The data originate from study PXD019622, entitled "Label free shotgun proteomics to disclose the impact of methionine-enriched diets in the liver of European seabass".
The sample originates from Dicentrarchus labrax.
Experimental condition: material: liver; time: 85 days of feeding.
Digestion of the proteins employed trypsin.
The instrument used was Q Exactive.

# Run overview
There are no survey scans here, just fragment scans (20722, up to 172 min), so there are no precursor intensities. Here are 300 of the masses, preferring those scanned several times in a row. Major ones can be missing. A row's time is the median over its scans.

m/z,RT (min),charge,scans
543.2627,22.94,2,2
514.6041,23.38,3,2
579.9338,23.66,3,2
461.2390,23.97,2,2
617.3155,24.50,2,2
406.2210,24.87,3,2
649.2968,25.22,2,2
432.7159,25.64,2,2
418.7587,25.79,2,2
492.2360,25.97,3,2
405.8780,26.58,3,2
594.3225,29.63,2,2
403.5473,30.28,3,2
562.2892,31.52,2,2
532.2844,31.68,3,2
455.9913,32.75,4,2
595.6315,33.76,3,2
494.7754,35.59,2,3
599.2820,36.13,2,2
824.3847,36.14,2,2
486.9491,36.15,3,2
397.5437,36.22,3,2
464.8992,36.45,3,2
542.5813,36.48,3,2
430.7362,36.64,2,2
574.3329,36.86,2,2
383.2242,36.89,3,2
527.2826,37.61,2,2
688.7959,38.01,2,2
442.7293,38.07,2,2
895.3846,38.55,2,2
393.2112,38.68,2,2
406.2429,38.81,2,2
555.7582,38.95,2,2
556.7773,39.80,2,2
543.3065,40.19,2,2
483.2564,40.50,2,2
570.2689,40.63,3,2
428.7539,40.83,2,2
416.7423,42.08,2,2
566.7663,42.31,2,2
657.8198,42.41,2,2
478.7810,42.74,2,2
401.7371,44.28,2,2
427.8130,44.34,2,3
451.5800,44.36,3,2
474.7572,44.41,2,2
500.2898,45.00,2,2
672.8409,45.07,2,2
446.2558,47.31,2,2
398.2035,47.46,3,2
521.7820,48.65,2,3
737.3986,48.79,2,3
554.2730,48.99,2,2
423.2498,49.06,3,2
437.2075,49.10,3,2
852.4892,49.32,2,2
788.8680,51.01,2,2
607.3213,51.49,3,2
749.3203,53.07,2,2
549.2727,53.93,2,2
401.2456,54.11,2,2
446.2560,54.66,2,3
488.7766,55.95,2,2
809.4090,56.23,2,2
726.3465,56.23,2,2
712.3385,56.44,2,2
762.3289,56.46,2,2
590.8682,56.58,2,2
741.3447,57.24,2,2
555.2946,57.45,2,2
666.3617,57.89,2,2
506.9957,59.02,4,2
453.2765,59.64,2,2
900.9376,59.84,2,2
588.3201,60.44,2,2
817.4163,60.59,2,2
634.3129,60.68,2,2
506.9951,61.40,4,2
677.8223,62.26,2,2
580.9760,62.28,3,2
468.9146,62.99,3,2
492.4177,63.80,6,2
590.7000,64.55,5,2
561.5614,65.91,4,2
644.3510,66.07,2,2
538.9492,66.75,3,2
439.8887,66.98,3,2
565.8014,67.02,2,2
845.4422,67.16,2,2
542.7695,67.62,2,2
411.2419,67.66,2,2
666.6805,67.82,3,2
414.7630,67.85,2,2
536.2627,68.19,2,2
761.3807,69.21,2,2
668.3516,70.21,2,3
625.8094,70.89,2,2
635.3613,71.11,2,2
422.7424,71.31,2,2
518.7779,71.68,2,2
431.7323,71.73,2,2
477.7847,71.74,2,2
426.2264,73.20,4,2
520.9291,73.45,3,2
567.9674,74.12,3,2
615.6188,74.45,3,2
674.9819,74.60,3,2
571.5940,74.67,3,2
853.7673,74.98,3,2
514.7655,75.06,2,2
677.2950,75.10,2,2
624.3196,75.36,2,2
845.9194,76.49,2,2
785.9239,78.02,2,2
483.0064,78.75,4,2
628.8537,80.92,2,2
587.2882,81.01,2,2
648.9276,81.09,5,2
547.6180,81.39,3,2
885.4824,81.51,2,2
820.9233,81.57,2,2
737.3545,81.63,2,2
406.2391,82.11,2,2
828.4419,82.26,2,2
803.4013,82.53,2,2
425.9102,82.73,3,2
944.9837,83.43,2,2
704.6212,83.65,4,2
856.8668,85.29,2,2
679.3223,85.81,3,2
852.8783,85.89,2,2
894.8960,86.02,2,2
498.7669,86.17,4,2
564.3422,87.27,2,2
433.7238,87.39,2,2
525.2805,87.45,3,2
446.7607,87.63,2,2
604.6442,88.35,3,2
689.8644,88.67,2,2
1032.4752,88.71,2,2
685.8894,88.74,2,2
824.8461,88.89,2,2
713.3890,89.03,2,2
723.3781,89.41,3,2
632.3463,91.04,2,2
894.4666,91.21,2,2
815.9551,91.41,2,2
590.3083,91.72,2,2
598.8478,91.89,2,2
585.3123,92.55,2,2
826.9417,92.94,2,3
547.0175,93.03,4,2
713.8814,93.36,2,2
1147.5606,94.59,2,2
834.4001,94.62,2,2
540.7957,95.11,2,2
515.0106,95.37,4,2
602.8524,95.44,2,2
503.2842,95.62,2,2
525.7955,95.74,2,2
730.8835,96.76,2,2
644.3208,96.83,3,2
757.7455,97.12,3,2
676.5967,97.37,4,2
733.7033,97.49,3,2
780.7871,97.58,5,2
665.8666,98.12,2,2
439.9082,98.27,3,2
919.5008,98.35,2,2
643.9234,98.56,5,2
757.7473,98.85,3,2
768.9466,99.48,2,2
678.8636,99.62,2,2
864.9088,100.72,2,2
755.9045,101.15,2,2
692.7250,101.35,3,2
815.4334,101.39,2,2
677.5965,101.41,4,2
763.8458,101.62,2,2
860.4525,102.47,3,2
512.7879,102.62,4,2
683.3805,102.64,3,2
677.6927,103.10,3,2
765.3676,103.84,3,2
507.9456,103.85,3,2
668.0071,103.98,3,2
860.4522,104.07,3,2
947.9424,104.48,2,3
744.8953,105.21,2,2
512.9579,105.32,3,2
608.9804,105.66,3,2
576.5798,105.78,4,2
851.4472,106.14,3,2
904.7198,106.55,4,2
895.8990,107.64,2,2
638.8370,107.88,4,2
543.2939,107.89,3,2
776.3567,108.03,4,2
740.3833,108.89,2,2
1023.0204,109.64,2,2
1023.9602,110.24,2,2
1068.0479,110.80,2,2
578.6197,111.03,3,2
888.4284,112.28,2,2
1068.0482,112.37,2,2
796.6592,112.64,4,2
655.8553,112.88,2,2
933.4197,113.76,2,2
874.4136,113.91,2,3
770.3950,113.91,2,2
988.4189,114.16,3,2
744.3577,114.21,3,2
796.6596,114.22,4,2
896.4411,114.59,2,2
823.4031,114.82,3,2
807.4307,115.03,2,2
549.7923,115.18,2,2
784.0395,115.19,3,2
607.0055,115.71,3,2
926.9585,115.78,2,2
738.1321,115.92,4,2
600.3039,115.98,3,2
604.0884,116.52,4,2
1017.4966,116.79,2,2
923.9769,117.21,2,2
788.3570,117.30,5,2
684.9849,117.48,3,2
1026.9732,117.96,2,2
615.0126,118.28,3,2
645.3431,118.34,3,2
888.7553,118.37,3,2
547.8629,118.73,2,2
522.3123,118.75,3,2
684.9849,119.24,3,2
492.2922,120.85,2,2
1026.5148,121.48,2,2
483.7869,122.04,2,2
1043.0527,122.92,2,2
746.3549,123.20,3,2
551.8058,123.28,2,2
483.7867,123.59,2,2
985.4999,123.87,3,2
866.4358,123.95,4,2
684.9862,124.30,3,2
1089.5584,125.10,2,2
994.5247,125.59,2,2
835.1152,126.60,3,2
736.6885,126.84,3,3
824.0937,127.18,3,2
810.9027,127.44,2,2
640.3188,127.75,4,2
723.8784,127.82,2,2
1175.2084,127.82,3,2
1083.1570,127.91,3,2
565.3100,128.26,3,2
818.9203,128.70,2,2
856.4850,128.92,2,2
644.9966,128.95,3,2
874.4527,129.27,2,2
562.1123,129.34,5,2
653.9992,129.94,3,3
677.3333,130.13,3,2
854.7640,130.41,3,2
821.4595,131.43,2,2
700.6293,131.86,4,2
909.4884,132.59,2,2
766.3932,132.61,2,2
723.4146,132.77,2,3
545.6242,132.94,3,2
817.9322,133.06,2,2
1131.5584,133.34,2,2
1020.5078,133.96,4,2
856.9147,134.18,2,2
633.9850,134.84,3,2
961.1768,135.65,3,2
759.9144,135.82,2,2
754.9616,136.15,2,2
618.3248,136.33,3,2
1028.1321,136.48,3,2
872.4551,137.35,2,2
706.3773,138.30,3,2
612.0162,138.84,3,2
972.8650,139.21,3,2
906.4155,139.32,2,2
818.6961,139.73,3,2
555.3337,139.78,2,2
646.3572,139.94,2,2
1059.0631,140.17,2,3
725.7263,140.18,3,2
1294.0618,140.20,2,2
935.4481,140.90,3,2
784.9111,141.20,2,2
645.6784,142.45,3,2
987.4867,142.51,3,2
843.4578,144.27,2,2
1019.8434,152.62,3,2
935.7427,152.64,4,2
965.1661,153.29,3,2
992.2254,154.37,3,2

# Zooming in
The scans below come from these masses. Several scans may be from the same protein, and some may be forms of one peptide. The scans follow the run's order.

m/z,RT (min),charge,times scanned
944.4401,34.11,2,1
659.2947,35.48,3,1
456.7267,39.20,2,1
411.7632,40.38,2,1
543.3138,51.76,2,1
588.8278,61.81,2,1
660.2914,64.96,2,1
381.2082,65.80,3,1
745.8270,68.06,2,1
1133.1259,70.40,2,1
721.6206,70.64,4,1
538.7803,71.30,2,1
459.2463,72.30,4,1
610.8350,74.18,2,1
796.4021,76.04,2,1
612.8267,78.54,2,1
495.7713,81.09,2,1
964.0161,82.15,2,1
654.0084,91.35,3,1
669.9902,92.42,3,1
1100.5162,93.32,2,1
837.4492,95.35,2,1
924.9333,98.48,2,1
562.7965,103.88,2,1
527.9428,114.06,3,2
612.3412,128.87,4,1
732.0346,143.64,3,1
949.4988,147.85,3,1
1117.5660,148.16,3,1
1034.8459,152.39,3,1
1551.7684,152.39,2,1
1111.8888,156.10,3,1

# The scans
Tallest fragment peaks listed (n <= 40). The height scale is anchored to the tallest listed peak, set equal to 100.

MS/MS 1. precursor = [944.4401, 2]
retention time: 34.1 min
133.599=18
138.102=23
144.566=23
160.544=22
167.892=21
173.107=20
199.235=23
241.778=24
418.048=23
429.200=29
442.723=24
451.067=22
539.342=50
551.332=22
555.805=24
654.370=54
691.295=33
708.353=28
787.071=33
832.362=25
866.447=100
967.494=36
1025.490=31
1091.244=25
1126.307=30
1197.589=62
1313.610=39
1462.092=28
Sequence: LGEEFDETTPDDRHVK (fairly high, 90%)
Source protein: Cellular retinoic acid-binding protein 1 (fabp7a, A0A8P4KRT7)
Fragment ions:
- b4, 429.200
- y4, 539.342
- y5, 654.370
- b6, 691.295
- y7, 866.447
- y8, 967.494
- y10, 1197.589

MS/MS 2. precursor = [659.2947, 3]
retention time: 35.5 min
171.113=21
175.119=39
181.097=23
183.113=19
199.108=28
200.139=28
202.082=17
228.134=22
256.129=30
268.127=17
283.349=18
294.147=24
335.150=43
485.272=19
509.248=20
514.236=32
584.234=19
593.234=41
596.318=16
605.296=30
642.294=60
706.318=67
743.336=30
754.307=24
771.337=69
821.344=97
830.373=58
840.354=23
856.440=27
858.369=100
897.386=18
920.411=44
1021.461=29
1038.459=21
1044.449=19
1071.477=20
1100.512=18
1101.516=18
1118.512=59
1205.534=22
Sequence: RNENQESPTVDLEEC(cam)R (high, 99%)
Source protein: Ras-related protein Rab-20 (rab20, A0A8P4JZH3)
Fragment ions:
- int PT-CO, 171.113
- y1, 175.119
- int PT-H2O, 181.097
- int PT, 199.108
- y2, 335.150
- b4, 514.236
- y4, 593.234
- b5, 642.294
- y5, 706.318
- b6-NH3, 754.307
- b6, 771.337
- y6, 821.344
- a7, 830.373
- b7-H2O, 840.354
- b7, 858.369
- y7, 920.411
- y8, 1021.461
- b9-H2O, 1038.459
- y9-H2O, 1100.512
- y9-H2O 13C, 1101.516
- y9, 1118.512

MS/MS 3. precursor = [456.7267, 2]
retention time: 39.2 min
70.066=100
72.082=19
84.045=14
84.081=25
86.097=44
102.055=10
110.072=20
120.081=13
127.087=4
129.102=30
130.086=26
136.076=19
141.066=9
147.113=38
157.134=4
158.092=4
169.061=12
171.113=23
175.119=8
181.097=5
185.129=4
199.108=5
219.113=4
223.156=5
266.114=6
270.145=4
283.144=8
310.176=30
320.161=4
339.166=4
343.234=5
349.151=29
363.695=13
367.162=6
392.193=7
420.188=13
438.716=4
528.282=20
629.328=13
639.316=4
Sequence: EGPTAFYK (high, 99%)
Source protein: Dicarboxylate carrier UCP2 (ucp1, A0A8C4F8S6)
Fragment ions:
- P immonium, 70.066
- E-H2O immonium, 84.045
- K-NH3 immonium, 84.081
- a1, 102.055
- F immonium, 120.081
- y1-H2O, 129.102
- y1-NH3, 130.086
- Y immonium, 136.076
- y1, 147.113
- b2-H2O, 169.061
- int PT-CO, 171.113
- int PT-H2O, 181.097
- int PT, 199.108
- int AF, 219.113
- b3-H2O, 266.114
- int PTA, 270.145
- y2, 310.176
- int TAF, 320.161
- y6^2+, 363.695
- b4-H2O, 367.162
- y4, 528.282
- y5, 629.328

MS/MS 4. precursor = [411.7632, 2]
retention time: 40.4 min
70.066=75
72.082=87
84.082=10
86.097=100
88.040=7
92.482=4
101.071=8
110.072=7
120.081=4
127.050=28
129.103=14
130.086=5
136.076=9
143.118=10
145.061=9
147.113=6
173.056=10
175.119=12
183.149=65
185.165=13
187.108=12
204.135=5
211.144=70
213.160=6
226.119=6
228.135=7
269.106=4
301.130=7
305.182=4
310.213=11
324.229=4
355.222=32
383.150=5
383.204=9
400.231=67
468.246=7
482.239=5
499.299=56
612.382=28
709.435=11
Sequence: IPIVPQR (high, 99%)
Source protein: Peptidase S1 domain-containing protein (LOC127357031, A0A8P4PWG6)
Fragment ions:
- P immonium, 70.066
- V immonium, 72.082
- L/I immonium, 86.097
- Q immonium, 101.071
- y1, 175.119
- a2, 183.149
- int IV-CO, 185.165
- b2, 211.144
- int IV, 213.160
- int PQ, 226.119
- int PIV, 310.213
- b3, 324.229
- y6^2+, 355.222
- y3-NH3, 383.204
- y3, 400.231
- y4, 499.299
- y5, 612.382
- y6, 709.435

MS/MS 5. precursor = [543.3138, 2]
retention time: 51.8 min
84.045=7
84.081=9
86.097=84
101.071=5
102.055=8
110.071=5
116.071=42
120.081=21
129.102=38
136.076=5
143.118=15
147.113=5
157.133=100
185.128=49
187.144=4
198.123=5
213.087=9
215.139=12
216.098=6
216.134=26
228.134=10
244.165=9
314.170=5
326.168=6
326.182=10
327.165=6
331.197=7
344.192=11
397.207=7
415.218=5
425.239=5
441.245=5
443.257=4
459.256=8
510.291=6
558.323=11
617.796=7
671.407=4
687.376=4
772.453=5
Sequence: ALETLVQSKP (high, 99%)
Source protein: NADH dehydrogenase [ubiquinone] 1 alpha subcomplex subunit 2 (ndufa2, A0A8P4GIL4)
Fragment ions:
- E-H2O immonium, 84.045
- K-NH3 immonium, 84.081
- L/I immonium, 86.097
- Q immonium, 101.071
- E immonium, 102.055
- y1, 116.071
- a2, 157.133
- b2, 185.128
- int TL-CO, 187.144
- int SK-H2O, 198.123
- int TL, 215.139
- int QS, 216.098
- int SK, 216.134
- int VQ, 228.134
- y2, 244.165
- b3, 314.170
- int QSK-H2O, 326.182
- y3, 331.197
- int QSK, 344.192
- b4-H2O, 397.207
- b4, 415.218
- y4-H2O, 441.245
- y4, 459.256
- b5-H2O, 510.291
- y5, 558.323
- y6, 671.407
- y7, 772.453

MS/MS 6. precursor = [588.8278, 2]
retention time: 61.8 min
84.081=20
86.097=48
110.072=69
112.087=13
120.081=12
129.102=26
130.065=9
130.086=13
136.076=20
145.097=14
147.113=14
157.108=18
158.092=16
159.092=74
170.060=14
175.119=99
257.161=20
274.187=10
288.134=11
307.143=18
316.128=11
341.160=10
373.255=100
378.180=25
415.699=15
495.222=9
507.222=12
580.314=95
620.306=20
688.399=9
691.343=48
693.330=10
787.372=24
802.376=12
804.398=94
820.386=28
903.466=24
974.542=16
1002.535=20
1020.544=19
Sequence: RGFQLSDVVR (high, 99%)
Source protein: allantoinase (zgc:103559, A0A8P4GI96)
Fragment ions:
- L/I immonium, 86.097
- R-NH3 immonium, 112.087
- F immonium, 120.081
- y1-H2O, 157.108
- y1-NH3, 158.092
- y1, 175.119
- y2-NH3, 257.161
- y2, 274.187
- y3, 373.255
- prec-NH3^2+, 580.314
- y6, 688.399
- b7-NH3, 787.372
- b7, 804.398
- b8, 903.466
- a9, 974.542
- b9, 1002.535
- y9, 1020.544

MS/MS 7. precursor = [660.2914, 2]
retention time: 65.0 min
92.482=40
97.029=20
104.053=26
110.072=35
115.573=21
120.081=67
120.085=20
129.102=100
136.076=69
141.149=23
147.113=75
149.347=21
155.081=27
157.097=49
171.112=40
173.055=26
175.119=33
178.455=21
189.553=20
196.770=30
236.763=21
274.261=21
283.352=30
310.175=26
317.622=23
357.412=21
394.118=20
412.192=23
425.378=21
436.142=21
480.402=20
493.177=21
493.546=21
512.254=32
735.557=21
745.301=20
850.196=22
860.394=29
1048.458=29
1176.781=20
Sequence: VGDGMNAYMAYK (high, 99%)
Source protein: Sorting nexin-2 (snx2, A0A8P4FZ83)
Fragment ions:
- M immonium, 104.053
- a2, 129.102
- Y immonium, 136.076
- y1, 147.113
- b2, 157.097
- y2, 310.175
- y4, 512.254
- y7, 860.394
- y9, 1048.458

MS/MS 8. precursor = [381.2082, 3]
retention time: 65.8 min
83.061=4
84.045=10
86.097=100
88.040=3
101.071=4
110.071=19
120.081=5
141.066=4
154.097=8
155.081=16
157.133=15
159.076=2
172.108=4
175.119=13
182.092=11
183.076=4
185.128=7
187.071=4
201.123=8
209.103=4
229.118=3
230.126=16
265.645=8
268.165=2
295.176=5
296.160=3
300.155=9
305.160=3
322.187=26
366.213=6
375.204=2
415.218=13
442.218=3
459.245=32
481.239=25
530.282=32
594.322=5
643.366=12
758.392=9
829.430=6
Sequence: QALADLAHFR (high, 99%)
Source protein: Serine protease 59, putative (prss59, A0A8C4GZ37)
Fragment ions:
- Q-NH3 immonium, 84.045
- L/I immonium, 86.097
- D immonium, 88.040
- a1, 101.071
- H immonium, 110.071
- F immonium, 120.081
- int AL-CO, 157.133
- int AD-CO, 159.076
- a2, 172.108
- y1, 175.119
- b2-H2O, 182.092
- b2-NH3, 183.076
- int AL, 185.128
- int AD, 187.071
- int DL-CO, 201.123
- int AH, 209.103
- int DL, 229.118
- y3^2+, 230.126
- y4^2+, 265.645
- b3-H2O, 295.176
- b3-NH3, 296.160
- int LAD, 300.155
- y2-NH3, 305.160
- y2, 322.187
- b4-H2O, 366.213
- prec-H2O^3+, 375.204
- y7^2+, 415.218
- y3-NH3, 442.218
- y3, 459.245
- b5-H2O, 481.239
- y4, 530.282
- b6-H2O, 594.322
- y5, 643.366
- y6, 758.392
- y7, 829.430

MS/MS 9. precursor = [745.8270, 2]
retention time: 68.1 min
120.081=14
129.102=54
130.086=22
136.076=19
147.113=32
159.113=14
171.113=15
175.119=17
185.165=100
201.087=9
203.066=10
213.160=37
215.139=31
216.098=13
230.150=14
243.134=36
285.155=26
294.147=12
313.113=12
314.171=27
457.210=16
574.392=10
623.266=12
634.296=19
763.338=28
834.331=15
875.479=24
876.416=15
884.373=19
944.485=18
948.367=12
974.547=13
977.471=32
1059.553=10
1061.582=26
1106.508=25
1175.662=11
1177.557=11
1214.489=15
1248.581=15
Sequence: LVDSQNFDDYM(ox)K (high, 99%)
Source protein: Cellular retinoic acid-binding protein 1 (fabp7a, A0A8P4KRT7)
Fragment ions:
- F immonium, 120.081
- y1-H2O, 129.102
- y1-NH3, 130.086
- Y immonium, 136.076
- y1, 147.113
- a2, 185.165
- b2, 213.160
- y2-CH4SO, 230.150
- y2, 294.147
- y3, 457.210
- y5-CH4SO, 623.266
- y6, 834.331
- y7-CH4SO, 884.373
- y7, 948.367
- y10-CH4SO, 1214.489
Apparently also in the isolation window: IGNMTKPTTIISVEGDKVTVK (3+), giving b2 171.113, b3 285.155, y5 574.392, y8 875.479, b9 944.485, y9 974.547, y10 1061.582

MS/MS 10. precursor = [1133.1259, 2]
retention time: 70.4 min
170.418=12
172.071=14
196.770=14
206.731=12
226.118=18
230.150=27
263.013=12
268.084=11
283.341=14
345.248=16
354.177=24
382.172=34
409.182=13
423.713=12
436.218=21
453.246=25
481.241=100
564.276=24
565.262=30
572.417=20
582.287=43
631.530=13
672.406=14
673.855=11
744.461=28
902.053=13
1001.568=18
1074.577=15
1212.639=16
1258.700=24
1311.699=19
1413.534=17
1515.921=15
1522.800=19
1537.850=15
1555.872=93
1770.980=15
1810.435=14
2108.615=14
Sequence: (pyro)-QVGNVTKPTVAISQDGDKVVVK (fairly high, 90%)
Source protein: Cellular retinoic acid-binding protein 1 (fabp7a, A0A8P4KRT7)
Fragment ions:
- int GN, 172.071
- int TK, 230.150
- y3, 345.248
- a4, 354.177
- b4, 382.172
- a5, 453.246
- b5, 481.241
- b6-H2O, 564.276
- b6-NH3, 565.262
- y5, 572.417
- b6, 582.287
- y7, 744.461
- y10, 1074.577
- y12, 1258.700
- y15-H2O, 1537.850
- y15, 1555.872

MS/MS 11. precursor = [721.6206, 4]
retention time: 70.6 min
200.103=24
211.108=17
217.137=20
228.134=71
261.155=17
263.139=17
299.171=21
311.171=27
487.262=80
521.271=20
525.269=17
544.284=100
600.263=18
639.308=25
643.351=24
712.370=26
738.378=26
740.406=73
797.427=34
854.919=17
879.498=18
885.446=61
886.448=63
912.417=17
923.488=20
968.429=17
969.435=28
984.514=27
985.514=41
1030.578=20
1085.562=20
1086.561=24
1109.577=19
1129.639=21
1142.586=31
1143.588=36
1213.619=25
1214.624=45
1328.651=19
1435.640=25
Sequence: none found

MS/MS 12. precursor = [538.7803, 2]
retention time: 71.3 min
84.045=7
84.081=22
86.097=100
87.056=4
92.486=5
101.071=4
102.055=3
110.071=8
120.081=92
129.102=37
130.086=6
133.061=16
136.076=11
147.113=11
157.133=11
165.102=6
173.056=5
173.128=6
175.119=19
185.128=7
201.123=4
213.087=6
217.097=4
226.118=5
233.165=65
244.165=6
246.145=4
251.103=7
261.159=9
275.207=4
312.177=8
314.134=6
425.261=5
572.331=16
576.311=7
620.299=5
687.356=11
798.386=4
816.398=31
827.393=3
Sequence: FIEDFIHR (high, 99%)
Source protein: Peptidase S1 domain-containing protein (LOC127357031, A0A8P4PWG6)
Fragment ions:
- E-H2O immonium, 84.045
- L/I immonium, 86.097
- E immonium, 102.055
- H immonium, 110.071
- F immonium, 120.081
- y1, 175.119
- a2, 233.165
- b2, 261.159
- y2, 312.177
- y3, 425.261
- y4, 572.331
- y5, 687.356
- y6-H2O, 798.386
- y6, 816.398

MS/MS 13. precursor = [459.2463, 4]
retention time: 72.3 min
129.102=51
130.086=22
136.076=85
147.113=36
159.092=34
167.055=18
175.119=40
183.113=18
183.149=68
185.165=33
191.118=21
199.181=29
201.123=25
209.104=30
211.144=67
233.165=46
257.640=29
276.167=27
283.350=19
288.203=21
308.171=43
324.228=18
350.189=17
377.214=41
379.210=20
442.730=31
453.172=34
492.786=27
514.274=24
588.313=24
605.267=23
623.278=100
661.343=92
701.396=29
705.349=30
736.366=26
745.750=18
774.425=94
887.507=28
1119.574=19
Sequence: AVHAEDLNPLLFHTTR (high, 99%)
Source protein: non-specific serine/threonine protein kinase (araf, A0A8C4IA85)
Fragment ions:
- y1, 175.119
- int PL-CO, 183.149
- int HA, 209.104
- int PL, 211.144
- y4^2+, 257.640
- y2, 276.167
- b3, 308.171
- int PLL, 324.228
- y3, 377.214
- b4, 379.210
- int HAED, 453.172
- y8^2+, 492.786
- y4, 514.274
- y15^3+, 588.313
- b6-H2O, 605.267
- b6, 623.278
- y5, 661.343
- b7, 736.366
- y6, 774.425
- y7, 887.507

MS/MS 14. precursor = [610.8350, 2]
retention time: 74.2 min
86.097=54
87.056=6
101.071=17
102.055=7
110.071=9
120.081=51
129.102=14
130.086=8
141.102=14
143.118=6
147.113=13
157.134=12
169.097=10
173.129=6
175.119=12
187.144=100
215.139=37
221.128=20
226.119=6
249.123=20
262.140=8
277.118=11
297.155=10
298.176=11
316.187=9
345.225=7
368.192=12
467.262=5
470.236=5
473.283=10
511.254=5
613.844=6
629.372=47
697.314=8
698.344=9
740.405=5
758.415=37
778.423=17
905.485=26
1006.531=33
Sequence: TLTFEGVQAVR (high, 99%)
Source protein: Cellular retinoic acid-binding protein 1 (fabp7a, A0A8P4KRT7)
Fragment ions:
- L/I immonium, 86.097
- Q immonium, 101.071
- E immonium, 102.055
- F immonium, 120.081
- y1, 175.119
- a2, 187.144
- b2, 215.139
- int TF-CO, 221.128
- int TF, 249.123
- int FE, 277.118
- b3-H2O, 298.176
- b3, 316.187
- y3, 345.225
- y4, 473.283
- y6, 629.372
- y7-H2O, 740.405
- y7, 758.415
- y8, 905.485
- y9, 1006.531

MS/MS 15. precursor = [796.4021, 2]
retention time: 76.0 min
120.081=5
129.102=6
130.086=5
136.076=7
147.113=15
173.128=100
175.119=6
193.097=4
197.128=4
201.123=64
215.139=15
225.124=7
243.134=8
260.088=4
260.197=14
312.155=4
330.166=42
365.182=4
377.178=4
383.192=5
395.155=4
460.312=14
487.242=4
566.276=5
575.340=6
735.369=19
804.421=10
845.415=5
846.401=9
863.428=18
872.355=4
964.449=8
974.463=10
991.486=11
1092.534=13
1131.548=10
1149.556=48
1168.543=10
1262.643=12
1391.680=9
Sequence: SIELGTQQC(cam)DSILK (high, 99%)
Source protein: UDP-glucuronosyltransferase (A0A8C4IFW2)
Fragment ions:
- y1-H2O, 129.102
- y1-NH3, 130.086
- y1, 147.113
- a2, 173.128
- b2, 201.123
- int IE-CO, 215.139
- int IE-H2O, 225.124
- int IE, 243.134
- y2, 260.197
- b3-H2O, 312.155
- b3, 330.166
- y4, 460.312
- y8-H2O^2+, 487.242
- y10-H2O^2+, 566.276
- y5, 575.340
- y6, 735.369
- y7-H2O, 845.415
- y7-NH3, 846.401
- y7, 863.428
- y8-NH3, 974.463
- y8, 991.486
- y9, 1092.534
- y10-H2O, 1131.548
- y10, 1149.556
- y11, 1262.643
- y12, 1391.680

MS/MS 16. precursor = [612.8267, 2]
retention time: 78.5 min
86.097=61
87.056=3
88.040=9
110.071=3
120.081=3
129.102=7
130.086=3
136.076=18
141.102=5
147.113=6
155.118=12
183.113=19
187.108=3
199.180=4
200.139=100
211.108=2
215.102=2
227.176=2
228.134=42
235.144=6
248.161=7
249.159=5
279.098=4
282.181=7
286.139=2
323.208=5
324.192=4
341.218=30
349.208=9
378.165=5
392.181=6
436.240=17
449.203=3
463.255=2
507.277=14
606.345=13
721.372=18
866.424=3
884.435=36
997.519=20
Sequence: NLLYDVASTTK (high, 99%)
Source protein: Cystatin kininogen-type domain-containing protein (kng1, A0A8P4KQN8)
Fragment ions:
- L/I immonium, 86.097
- a1, 87.056
- D immonium, 88.040
- y1-H2O, 129.102
- y1-NH3, 130.086
- Y immonium, 136.076
- y1, 147.113
- int DV-CO, 187.108
- int LL-CO, 199.180
- a2, 200.139
- b2-NH3, 211.108
- int DV, 215.102
- int LL, 227.176
- b2, 228.134
- y2, 248.161
- int YD, 279.098
- int DVA, 286.139
- b3-H2O, 323.208
- b3-NH3, 324.192
- b3, 341.218
- y3, 349.208
- int YDV, 378.165
- int LYD, 392.181
- y4, 436.240
- int YDVA, 449.203
- y5, 507.277
- y6, 606.345
- y7, 721.372
- y8-H2O, 866.424
- y8, 884.435
- y9, 997.519

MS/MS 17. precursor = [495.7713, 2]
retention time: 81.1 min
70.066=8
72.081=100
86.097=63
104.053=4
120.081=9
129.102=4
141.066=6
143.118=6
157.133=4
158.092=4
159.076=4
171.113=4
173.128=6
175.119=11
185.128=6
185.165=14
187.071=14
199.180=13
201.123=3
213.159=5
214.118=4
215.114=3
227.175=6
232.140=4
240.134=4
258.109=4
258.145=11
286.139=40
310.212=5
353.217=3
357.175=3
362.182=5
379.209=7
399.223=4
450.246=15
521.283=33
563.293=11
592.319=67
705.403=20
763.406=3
Sequence: ADVIAAAFGR (high, 99%)
Source protein: UDP-glucuronosyltransferase (A0A8C4IFW2)
Fragment ions:
- V immonium, 72.081
- L/I immonium, 86.097
- F immonium, 120.081
- int IA-CO, 157.133
- y1-NH3, 158.092
- a2, 159.076
- y1, 175.119
- int IA, 185.128
- int VI-CO, 185.165
- b2, 187.071
- int VI, 213.159
- int AAA, 214.118
- y2-NH3, 215.114
- y2, 232.140
- a3, 258.145
- b3, 286.139
- y3-NH3, 362.182
- y3, 379.209
- b4, 399.223
- y4, 450.246
- y5, 521.283
- y6, 592.319
- y7, 705.403

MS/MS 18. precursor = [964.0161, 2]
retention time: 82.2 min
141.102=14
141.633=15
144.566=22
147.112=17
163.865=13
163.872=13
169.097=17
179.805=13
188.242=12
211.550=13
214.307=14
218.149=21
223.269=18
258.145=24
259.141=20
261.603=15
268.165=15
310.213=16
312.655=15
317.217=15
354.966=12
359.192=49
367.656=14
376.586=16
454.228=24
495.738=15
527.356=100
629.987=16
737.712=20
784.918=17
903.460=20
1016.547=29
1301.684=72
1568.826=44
Sequence: EKTPAVGEVLC(cam)TDPLVAK (high, 99%)
Source protein: Succinate-semialdehyde dehydrogenase (A0A8P4G5P1)
Fragment ions:
- int PA-CO, 141.102
- y1, 147.112
- int PA, 169.097
- y2, 218.149
- b2, 258.145
- int PAV, 268.165
- int PLV, 310.213
- y3, 317.217
- b3, 359.192
- int PAVGE, 454.228
- y5, 527.356
- y15^2+, 784.918
- y8, 903.460
- y9, 1016.547
- y12, 1301.684
- y15, 1568.826

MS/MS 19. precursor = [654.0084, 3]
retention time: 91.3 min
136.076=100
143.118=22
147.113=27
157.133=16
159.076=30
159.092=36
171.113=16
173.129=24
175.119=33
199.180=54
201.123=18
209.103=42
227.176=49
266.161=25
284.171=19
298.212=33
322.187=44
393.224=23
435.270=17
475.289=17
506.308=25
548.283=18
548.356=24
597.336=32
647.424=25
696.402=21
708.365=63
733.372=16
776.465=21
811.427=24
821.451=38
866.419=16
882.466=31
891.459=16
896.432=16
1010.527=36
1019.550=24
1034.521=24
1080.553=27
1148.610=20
Sequence: AHLAISDLEGAADVAIEHK (high, 99%)
Source protein: Vacuolar protein sorting-associated protein 16 homolog (vps16, A0A8C4HHC2)
Fragment ions:
- y1, 147.113
- b2, 209.103
- y2-H2O, 266.161
- y2, 284.171
- int LAI, 298.212
- b3, 322.187
- b4, 393.224
- int HLAI, 435.270
- b5, 506.308
- y5, 597.336
- y6, 696.402
- b7, 708.365
- y7, 811.427
- b8, 821.451
- y8, 882.466
- y10, 1010.527

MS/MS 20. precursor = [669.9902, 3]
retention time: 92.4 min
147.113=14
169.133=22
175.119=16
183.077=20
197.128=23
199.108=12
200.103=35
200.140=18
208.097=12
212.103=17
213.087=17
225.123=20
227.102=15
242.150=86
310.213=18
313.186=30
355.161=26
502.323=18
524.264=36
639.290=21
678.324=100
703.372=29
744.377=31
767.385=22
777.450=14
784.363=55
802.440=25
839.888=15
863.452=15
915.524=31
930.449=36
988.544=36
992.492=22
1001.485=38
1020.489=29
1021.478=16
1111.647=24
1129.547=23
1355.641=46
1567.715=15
Sequence: IQAQPDPEQAYKDFMAR (high, 99%)
Source protein: Dehydrogenase/reductase SDR family member 6 (A0A8C4DI87)
Fragment ions:
- y1, 175.119
- int PE-CO, 199.108
- int QA, 200.103
- int PD, 213.087
- b2-NH3, 225.123
- int PE, 227.102
- b2, 242.150
- b3, 313.186
- int PEQ, 355.161
- y4, 524.264
- y5, 639.290
- y11^2+, 678.324
- y6, 767.385
- y13^2+, 784.363
- y7, 930.449
- y8, 1001.485
- y9, 1129.547
- y11, 1355.641
- y13, 1567.715

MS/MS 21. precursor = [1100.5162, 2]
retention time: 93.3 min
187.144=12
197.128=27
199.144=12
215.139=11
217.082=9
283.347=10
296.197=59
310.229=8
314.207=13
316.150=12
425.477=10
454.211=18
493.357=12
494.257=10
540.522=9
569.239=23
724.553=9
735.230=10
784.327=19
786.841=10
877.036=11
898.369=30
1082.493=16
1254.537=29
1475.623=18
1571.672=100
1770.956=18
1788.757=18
Sequence: LTVVDTPGYGDAINSQDC(cam)FK (fairly high, 90%)
Source protein: Zgc:63587 (zgc:63587, A0A8P4GD40)
Fragment ions:
- a2, 187.144
- b2-H2O, 197.128
- int VV, 199.144
- b2, 215.139
- int DT, 217.082
- b3-H2O, 296.197
- b3, 314.207
- int VDT, 316.150
- y3, 454.211
- y4, 569.239
- y6, 784.327
- y7, 898.369
- y9, 1082.493
- y11, 1254.537
- y14, 1571.672

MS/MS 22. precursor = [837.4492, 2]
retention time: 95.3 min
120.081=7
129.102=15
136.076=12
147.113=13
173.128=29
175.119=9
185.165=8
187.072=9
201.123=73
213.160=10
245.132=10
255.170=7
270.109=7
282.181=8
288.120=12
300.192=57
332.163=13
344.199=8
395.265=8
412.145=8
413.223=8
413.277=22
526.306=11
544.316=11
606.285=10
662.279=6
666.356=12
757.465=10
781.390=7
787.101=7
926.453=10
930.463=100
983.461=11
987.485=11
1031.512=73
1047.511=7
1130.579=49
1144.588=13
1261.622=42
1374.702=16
Sequence: SIVIMVTPNISEQSR (high, 99%)
Source protein: glycogenin glucosyltransferase (gyg2, A0A8C4IUG9)
Fragment ions:
- a2, 173.128
- y1, 175.119
- int IV-CO, 185.165
- b2, 201.123
- int IV, 213.160
- int IM, 245.132
- b3-H2O, 282.181
- b3, 300.192
- int MVT, 332.163
- int VIM, 344.199
- b4-H2O, 395.265
- b4, 413.277
- b5-H2O, 526.306
- b5, 544.316
- y5, 606.285
- y8, 930.463
- y9, 1031.512
- y10, 1130.579
- y11, 1261.622
- y12, 1374.702

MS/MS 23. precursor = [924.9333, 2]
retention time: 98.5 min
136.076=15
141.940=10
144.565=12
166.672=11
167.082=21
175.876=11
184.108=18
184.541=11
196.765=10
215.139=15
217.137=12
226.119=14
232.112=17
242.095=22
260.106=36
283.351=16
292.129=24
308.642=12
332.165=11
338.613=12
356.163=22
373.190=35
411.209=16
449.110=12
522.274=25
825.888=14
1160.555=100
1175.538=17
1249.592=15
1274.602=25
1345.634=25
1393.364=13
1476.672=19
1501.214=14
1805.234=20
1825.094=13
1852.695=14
Sequence: QMIMANPQMQQLMER (fairly high, 90%)
Source protein: Ubiquilin-4 (LOC127358252, A0A8P4KMI7)
Fragment ions:
- int PQ, 226.119
- a2, 232.112
- b2-H2O, 242.095
- b2, 260.106
- b3-NH3, 356.163
- b3, 373.190
- y9, 1160.555
- y10, 1274.602
- y11, 1345.634
- y12, 1476.672

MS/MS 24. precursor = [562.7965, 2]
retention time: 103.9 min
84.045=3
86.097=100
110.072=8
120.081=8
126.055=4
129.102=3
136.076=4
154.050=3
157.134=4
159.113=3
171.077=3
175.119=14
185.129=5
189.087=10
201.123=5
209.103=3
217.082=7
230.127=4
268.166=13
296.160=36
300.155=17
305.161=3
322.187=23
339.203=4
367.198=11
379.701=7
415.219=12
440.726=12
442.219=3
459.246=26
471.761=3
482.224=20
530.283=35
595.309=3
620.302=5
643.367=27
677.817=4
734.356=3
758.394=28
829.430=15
Against scan 8, the neutral mass is about 17.02 Da lighter. Shared peaks include that scan's y1, y2, y3, y4, y5, y6, y7 and y7^2+.
Sequence: (pyro)-QALADLAHFR (high, 99%)
Source protein: Serine protease 59, putative (prss59, A0A8C4GZ37)
Fragment ions:
- a1, 84.045
- L/I immonium, 86.097
- H immonium, 110.072
- F immonium, 120.081
- int AL-CO, 157.134
- y1, 175.119
- int AL, 185.129
- int AH, 209.103
- a3, 268.166
- b3, 296.160
- int LAD, 300.155
- y2-NH3, 305.161
- y2, 322.187
- a4, 339.203
- b4, 367.198
- y6^2+, 379.701
- y7^2+, 415.219
- y3-NH3, 442.219
- y3, 459.246
- y8^2+, 471.761
- b5, 482.224
- y4, 530.283
- b6, 595.309
- y5, 643.367
- y6, 758.394
- y7, 829.430

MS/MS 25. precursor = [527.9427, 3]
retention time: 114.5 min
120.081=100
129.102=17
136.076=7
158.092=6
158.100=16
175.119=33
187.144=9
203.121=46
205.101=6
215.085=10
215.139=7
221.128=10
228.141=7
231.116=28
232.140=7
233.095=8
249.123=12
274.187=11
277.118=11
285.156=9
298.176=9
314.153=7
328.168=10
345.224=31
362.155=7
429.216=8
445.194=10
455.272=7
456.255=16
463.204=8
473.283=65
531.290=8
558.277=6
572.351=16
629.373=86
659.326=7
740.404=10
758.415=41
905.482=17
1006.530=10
Compared with scan 14, the neutral mass is about 361.15 Da heavier. Recurring here: scan 14's y1, y3, y4, y6, y7, y8 and y9.
Sequence: MVMTLTFEGVQAVR (high, 99%)
Source protein: Cellular retinoic acid-binding protein 1 (fabp7a, A0A8P4KRT7)
Fragment ions:
- F immonium, 120.081
- y1-NH3, 158.092
- y1, 175.119
- int TL-CO, 187.144
- a2, 203.121
- int MT-CO, 205.101
- int MT-H2O, 215.085
- int TL, 215.139
- int TF-CO, 221.128
- b2, 231.116
- int MT, 233.095
- int TF, 249.123
- y2, 274.187
- int FE, 277.118
- int GVQ, 285.156
- y3, 345.224
- b3, 362.155
- b4-H2O, 445.194
- y4-H2O, 455.272
- y4-NH3, 456.255
- b4, 463.204
- y4, 473.283
- b5-H2O, 558.277
- y5, 572.351
- y6, 629.373
- b6-H2O, 659.326
- y7-H2O, 740.404
- y7, 758.415
- y8, 905.482
- y9, 1006.530

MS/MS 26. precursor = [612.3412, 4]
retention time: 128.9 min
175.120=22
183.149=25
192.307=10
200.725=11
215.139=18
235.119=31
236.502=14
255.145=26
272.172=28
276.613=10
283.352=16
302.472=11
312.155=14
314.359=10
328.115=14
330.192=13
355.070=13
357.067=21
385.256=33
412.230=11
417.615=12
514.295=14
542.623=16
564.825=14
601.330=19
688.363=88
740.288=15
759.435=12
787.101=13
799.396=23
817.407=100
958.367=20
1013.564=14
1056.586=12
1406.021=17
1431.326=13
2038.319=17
Sequence: HPILLKDPDVLQFLESSELPR (fairly high, 90%)
Source protein: Sorting nexin-2 (snx2, A0A8P4FZ83)
Fragment ions:
- y1, 175.120
- b2, 235.119
- y2-NH3, 255.145
- y2, 272.172
- int PDV, 312.155
- int DPD, 328.115
- b3-H2O, 330.192
- y3, 385.256
- y4, 514.295
- b10^2+, 564.825
- y5, 601.330
- y6, 688.363
- y7-H2O, 799.396
- y7, 817.407

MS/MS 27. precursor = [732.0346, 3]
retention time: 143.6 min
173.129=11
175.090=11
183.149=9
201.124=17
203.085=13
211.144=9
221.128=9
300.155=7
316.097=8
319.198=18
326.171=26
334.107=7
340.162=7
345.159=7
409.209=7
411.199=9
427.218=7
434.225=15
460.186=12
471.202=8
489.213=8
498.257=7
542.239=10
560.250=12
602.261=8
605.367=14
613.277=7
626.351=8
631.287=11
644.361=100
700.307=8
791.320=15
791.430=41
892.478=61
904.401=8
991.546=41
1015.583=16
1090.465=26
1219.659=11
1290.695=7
Sequence: MASAGAAAC(cam)IADIVTFPLDTAK (high, 99%)
Source protein: Dicarboxylate carrier UCP2 (ucp1, A0A8C4F8S6)
Fragment ions:
- a2, 175.090
- int PL-CO, 183.149
- y2-NH3, 201.124
- b2, 203.085
- int PL, 211.144
- int IAD, 300.155
- y3, 319.198
- int PLD, 326.171
- int AC(cam)I, 345.159
- int PLDT, 427.218
- y4, 434.225
- int C(cam)IAD, 460.186
- b6-H2O, 471.202
- b6, 489.213
- int PLDTA, 498.257
- b7-H2O, 542.239
- b7, 560.250
- b8-H2O, 613.277
- y6-H2O, 626.351
- b8, 631.287
- y6, 644.361
- b9, 791.320
- y7, 791.430
- y8, 892.478
- b10, 904.401
- y9, 991.546
- b12, 1090.465
- y11, 1219.659
- y12, 1290.695

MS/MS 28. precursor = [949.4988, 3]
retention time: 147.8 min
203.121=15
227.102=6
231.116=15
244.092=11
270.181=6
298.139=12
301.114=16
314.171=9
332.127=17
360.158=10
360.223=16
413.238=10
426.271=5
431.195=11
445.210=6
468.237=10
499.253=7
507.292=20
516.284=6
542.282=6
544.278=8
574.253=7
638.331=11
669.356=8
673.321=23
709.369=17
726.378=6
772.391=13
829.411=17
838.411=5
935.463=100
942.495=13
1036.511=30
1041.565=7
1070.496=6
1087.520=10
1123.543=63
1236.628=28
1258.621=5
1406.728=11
Sequence: VMEALEVGIVGVNEGLLSTPEAMFGGVK (high, 99%)
Source protein: Succinate-semialdehyde dehydrogenase (A0A8P4G5P1)
Fragment ions:
- a2, 203.121
- int PE, 227.102
- b2, 231.116
- int NE, 244.092
- int VGI, 270.181
- int PEA, 298.139
- int NEG, 301.114
- int EAL, 314.171
- int MEA, 332.127
- b3, 360.158
- y4, 360.223
- int ALEV, 413.238
- b4, 431.195
- int MEAL, 445.210
- y9^2+, 468.237
- y5, 507.292
- a5, 516.284
- b5, 544.278
- y6, 638.331
- b6, 673.321
- y7, 709.369
- b7, 772.391
- b8, 829.411
- y8, 838.411
- y9, 935.463
- b9, 942.495
- y10, 1036.511
- b10, 1041.565
- y11, 1123.543
- y12, 1236.628
- y14, 1406.728

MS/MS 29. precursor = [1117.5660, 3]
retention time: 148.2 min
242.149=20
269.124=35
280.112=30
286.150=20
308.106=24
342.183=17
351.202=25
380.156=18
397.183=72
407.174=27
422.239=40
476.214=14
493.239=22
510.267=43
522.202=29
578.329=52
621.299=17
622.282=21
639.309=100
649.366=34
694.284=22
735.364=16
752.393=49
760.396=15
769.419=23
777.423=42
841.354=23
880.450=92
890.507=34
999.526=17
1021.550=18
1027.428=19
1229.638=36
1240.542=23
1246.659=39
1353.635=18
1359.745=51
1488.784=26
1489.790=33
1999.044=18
Sequence: C(cam)FVDTAFWGGVIPGNQLELQPMIQAGVAGFK (high, 99%)
Source protein: allantoinase (zgc:103559, A0A8P4GI96)
Fragment ions:
- int QL, 242.149
- int PGN, 269.124
- a2, 280.112
- b2, 308.106
- int PMI, 342.183
- y3, 351.202
- int PGNQ, 397.183
- b3, 407.174
- y4, 422.239
- int PGNQL, 510.267
- b4, 522.202
- y6, 578.329
- int PGNQLE, 639.309
- y7, 649.366
- b6, 694.284
- y8-NH3, 760.396
- y8, 777.423
- b7, 841.354
- y9, 890.507
- y19^2+, 999.526
- y10, 1021.550
- b8, 1027.428
- y12-NH3, 1229.638
- b11, 1240.542
- y12, 1246.659
- b12, 1353.635
- y13, 1359.745
- y14, 1488.784
- y14 13C, 1489.790

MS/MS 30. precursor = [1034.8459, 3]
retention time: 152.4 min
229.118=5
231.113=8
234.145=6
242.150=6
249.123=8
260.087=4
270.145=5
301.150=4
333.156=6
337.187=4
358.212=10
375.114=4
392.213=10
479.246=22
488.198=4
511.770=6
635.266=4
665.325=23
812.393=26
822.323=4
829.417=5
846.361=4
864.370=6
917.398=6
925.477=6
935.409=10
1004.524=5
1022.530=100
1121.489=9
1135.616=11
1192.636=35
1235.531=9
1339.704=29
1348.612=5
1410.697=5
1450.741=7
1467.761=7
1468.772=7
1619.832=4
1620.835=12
Sequence: LDSGDFTQAWGGISSLQFGLPLFWSSASK (high, 99%)
Source protein: allantoinase (zgc:103559, A0A8P4GI96)
Fragment ions:
- b2, 229.118
- int FT-H2O, 231.113
- y2, 234.145
- int LQ, 242.150
- int FT, 249.123
- int DSG, 260.087
- int TQA, 301.150
- int QFG, 333.156
- int PLF, 358.212
- int DSGD, 375.114
- y4, 392.213
- y5, 479.246
- b5, 488.198
- y9^2+, 511.770
- b6, 635.266
- y6, 665.325
- y7, 812.393
- b8-H2O, 846.361
- b8, 864.370
- b9-H2O, 917.398
- y8, 925.477
- b9, 935.409
- y9-H2O, 1004.524
- y9, 1022.530
- b10, 1121.489
- y10, 1135.616
- y11, 1192.636
- b12, 1235.531
- y12, 1339.704
- b13, 1348.612
- y13-NH3, 1450.741
- y13, 1467.761
- y13 13C, 1468.772

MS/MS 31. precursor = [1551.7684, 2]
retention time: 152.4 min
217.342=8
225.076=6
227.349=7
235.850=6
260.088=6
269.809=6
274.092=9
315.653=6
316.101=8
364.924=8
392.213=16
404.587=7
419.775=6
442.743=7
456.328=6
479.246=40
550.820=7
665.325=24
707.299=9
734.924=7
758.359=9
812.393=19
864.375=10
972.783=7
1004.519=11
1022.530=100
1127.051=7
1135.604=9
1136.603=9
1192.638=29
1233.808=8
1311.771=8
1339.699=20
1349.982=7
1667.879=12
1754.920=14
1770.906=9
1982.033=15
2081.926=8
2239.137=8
Same neutral mass as scan 30, in a different charge state and at about the same time. Shared peaks include scan 30's y4, y5, y6, y7, y9, y10, y11 and y12.
Sequence: LDSGDFTQAWGGISSLQFGLPLFWSSASK (fairly high, 90%)
Source protein: allantoinase (zgc:103559, A0A8P4GI96)
Fragment ions:
- int DSG, 260.088
- y4, 392.213
- y5, 479.246
- y6, 665.325
- y7, 812.393
- b8, 864.375
- y9-H2O, 1004.519
- y9, 1022.530
- y10, 1135.604
- y10 13C, 1136.603
- y11, 1192.638
- y12, 1339.699
- y15, 1667.879
- y16, 1754.920
- y19, 1982.033
- y21, 2239.137

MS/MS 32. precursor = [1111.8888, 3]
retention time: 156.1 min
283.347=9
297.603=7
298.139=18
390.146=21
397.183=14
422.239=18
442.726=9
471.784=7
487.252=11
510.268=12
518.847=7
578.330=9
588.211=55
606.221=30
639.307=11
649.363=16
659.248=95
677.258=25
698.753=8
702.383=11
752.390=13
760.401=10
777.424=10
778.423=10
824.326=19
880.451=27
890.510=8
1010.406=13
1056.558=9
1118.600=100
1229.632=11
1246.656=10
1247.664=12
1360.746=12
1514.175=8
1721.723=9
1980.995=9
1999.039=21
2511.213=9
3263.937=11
Sequence: C(pyrocam)FVDTAFWGGVIPGNQLELQPMIQAGVAGFK (low, 40%); alternatively another sequence or form (low, 60%)
Source protein: allantoinase (zgc:103559, A0A8P4GI96), if the peptide is right
Fragment ions:
- b3, 390.146
- int PGNQ, 397.183
- y4, 422.239
- int PGNQL, 510.268
- y6, 578.330
- b5-H2O, 588.211
- b5, 606.221
- int PGNQLE, 639.307
- y7, 649.363
- b6-H2O, 659.248
- b6, 677.258
- y8-NH3, 760.401
- y8, 777.424
- b7, 824.326
- y9, 890.510
- b8, 1010.406
- y11, 1118.600
- y12-NH3, 1229.632
- y12, 1246.656
- y12 13C, 1247.664

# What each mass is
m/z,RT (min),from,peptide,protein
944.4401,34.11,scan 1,LGEEFDETTPDDRHVK,fabp7a
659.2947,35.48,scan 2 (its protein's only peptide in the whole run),RNENQESPTVDLEEC(cam)R,rab20 (rests on one peptide)
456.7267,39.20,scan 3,EGPTAFYK,ucp1
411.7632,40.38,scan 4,IPIVPQR,Peptidase S1 domain-containing protein (A0A8P4PWG6)
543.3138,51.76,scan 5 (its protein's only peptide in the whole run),ALETLVQSKP,ndufa2 (rests on one peptide)
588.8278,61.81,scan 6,RGFQLSDVVR,allantoinase (A0A8P4GI96)
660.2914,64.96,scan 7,VGDGMNAYMAYK,snx2
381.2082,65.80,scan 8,QALADLAHFR,prss59
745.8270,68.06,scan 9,LVDSQNFDDYM(ox)K,fabp7a
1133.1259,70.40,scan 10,(pyro)-QVGNVTKPTVAISQDGDKVVVK,fabp7a
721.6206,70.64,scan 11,unknown,-
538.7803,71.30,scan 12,FIEDFIHR,Peptidase S1 domain-containing protein (A0A8P4PWG6)
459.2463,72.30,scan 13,AVHAEDLNPLLFHTTR,araf
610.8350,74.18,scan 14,TLTFEGVQAVR,fabp7a
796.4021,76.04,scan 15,SIELGTQQC(cam)DSILK,UDP-glucuronosyltransferase (A0A8C4IFW2)
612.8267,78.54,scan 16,NLLYDVASTTK,kng1
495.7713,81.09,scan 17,ADVIAAAFGR,UDP-glucuronosyltransferase (A0A8C4IFW2)
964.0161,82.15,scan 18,EKTPAVGEVLC(cam)TDPLVAK,Succinate-semialdehyde dehydrogenase (A0A8P4G5P1)
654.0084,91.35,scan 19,AHLAISDLEGAADVAIEHK,vps16
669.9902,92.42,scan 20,IQAQPDPEQAYKDFMAR,Dehydrogenase/reductase SDR family member 6 (A0A8C4DI87)
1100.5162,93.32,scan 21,LTVVDTPGYGDAINSQDC(cam)FK,Zgc:63587 (A0A8P4GD40)
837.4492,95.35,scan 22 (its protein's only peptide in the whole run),SIVIMVTPNISEQSR,gyg2 (rests on one peptide)
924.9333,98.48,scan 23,QMIMANPQMQQLMER,Ubiquilin-4 (A0A8P4KMI7)
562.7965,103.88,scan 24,(pyro)-QALADLAHFR,prss59
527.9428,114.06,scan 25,MVMTLTFEGVQAVR,fabp7a
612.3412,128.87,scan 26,HPILLKDPDVLQFLESSELPR,snx2
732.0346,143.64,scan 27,MASAGAAAC(cam)IADIVTFPLDTAK,ucp1
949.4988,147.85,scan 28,VMEALEVGIVGVNEGLLSTPEAMFGGVK,Succinate-semialdehyde dehydrogenase (A0A8P4G5P1)
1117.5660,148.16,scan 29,C(cam)FVDTAFWGGVIPGNQLELQPMIQAGVAGFK,allantoinase (A0A8P4GI96)
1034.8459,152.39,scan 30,LDSGDFTQAWGGISSLQFGLPLFWSSASK,allantoinase (A0A8P4GI96)
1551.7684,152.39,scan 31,LDSGDFTQAWGGISSLQFGLPLFWSSASK,allantoinase (A0A8P4GI96)
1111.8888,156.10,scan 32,C(pyrocam)FVDTAFWGGVIPGNQLELQPMIQAGVAGFK (only a guess),"allantoinase (A0A8P4GI96), if the peptide is right"

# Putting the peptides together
- Scans 1, 9, 10, 14 and 25: 5 peptides of Cellular retinoic acid-binding protein 1 (fabp7a, A0A8P4KRT7). These scans cover residues 11-22, 32-53, 67-82 and 114-127 of its 132 residues.
- Scans 3 and 27: 2 peptides of Dicarboxylate carrier UCP2 (ucp1, A0A8C4F8S6). These scans cover residues 17-38 and 261-268 of its 310 residues.
- Scans 4 and 12: 2 peptides of Peptidase S1 domain-containing protein (LOC127357031, A0A8P4PWG6). These scans cover residues 182-188 and 262-269 of its 277 residues.
- Scans 6, 29, 30 and 31: 3 peptides of allantoinase (zgc:103559, A0A8P4GI96). These scans cover residues 123-153 and 325-363 of its 452 residues. Scan 32 may belong here too.
- Scans 7 and 26: 2 peptides of Sorting nexin-2 (snx2, A0A8P4FZ83). These scans cover residues 142-153 and 239-259 of its 513 residues.
- Scans 15 and 17: 2 peptides of UDP-glucuronosyltransferase (A0A8C4IFW2). These scans cover residues 119-132 and 321-330 of its 529 residues.
- Scans 18 and 28: 2 peptides of Succinate-semialdehyde dehydrogenase (A0A8P4G5P1). These scans cover residues 254-271 and 471-498 of its 527 residues.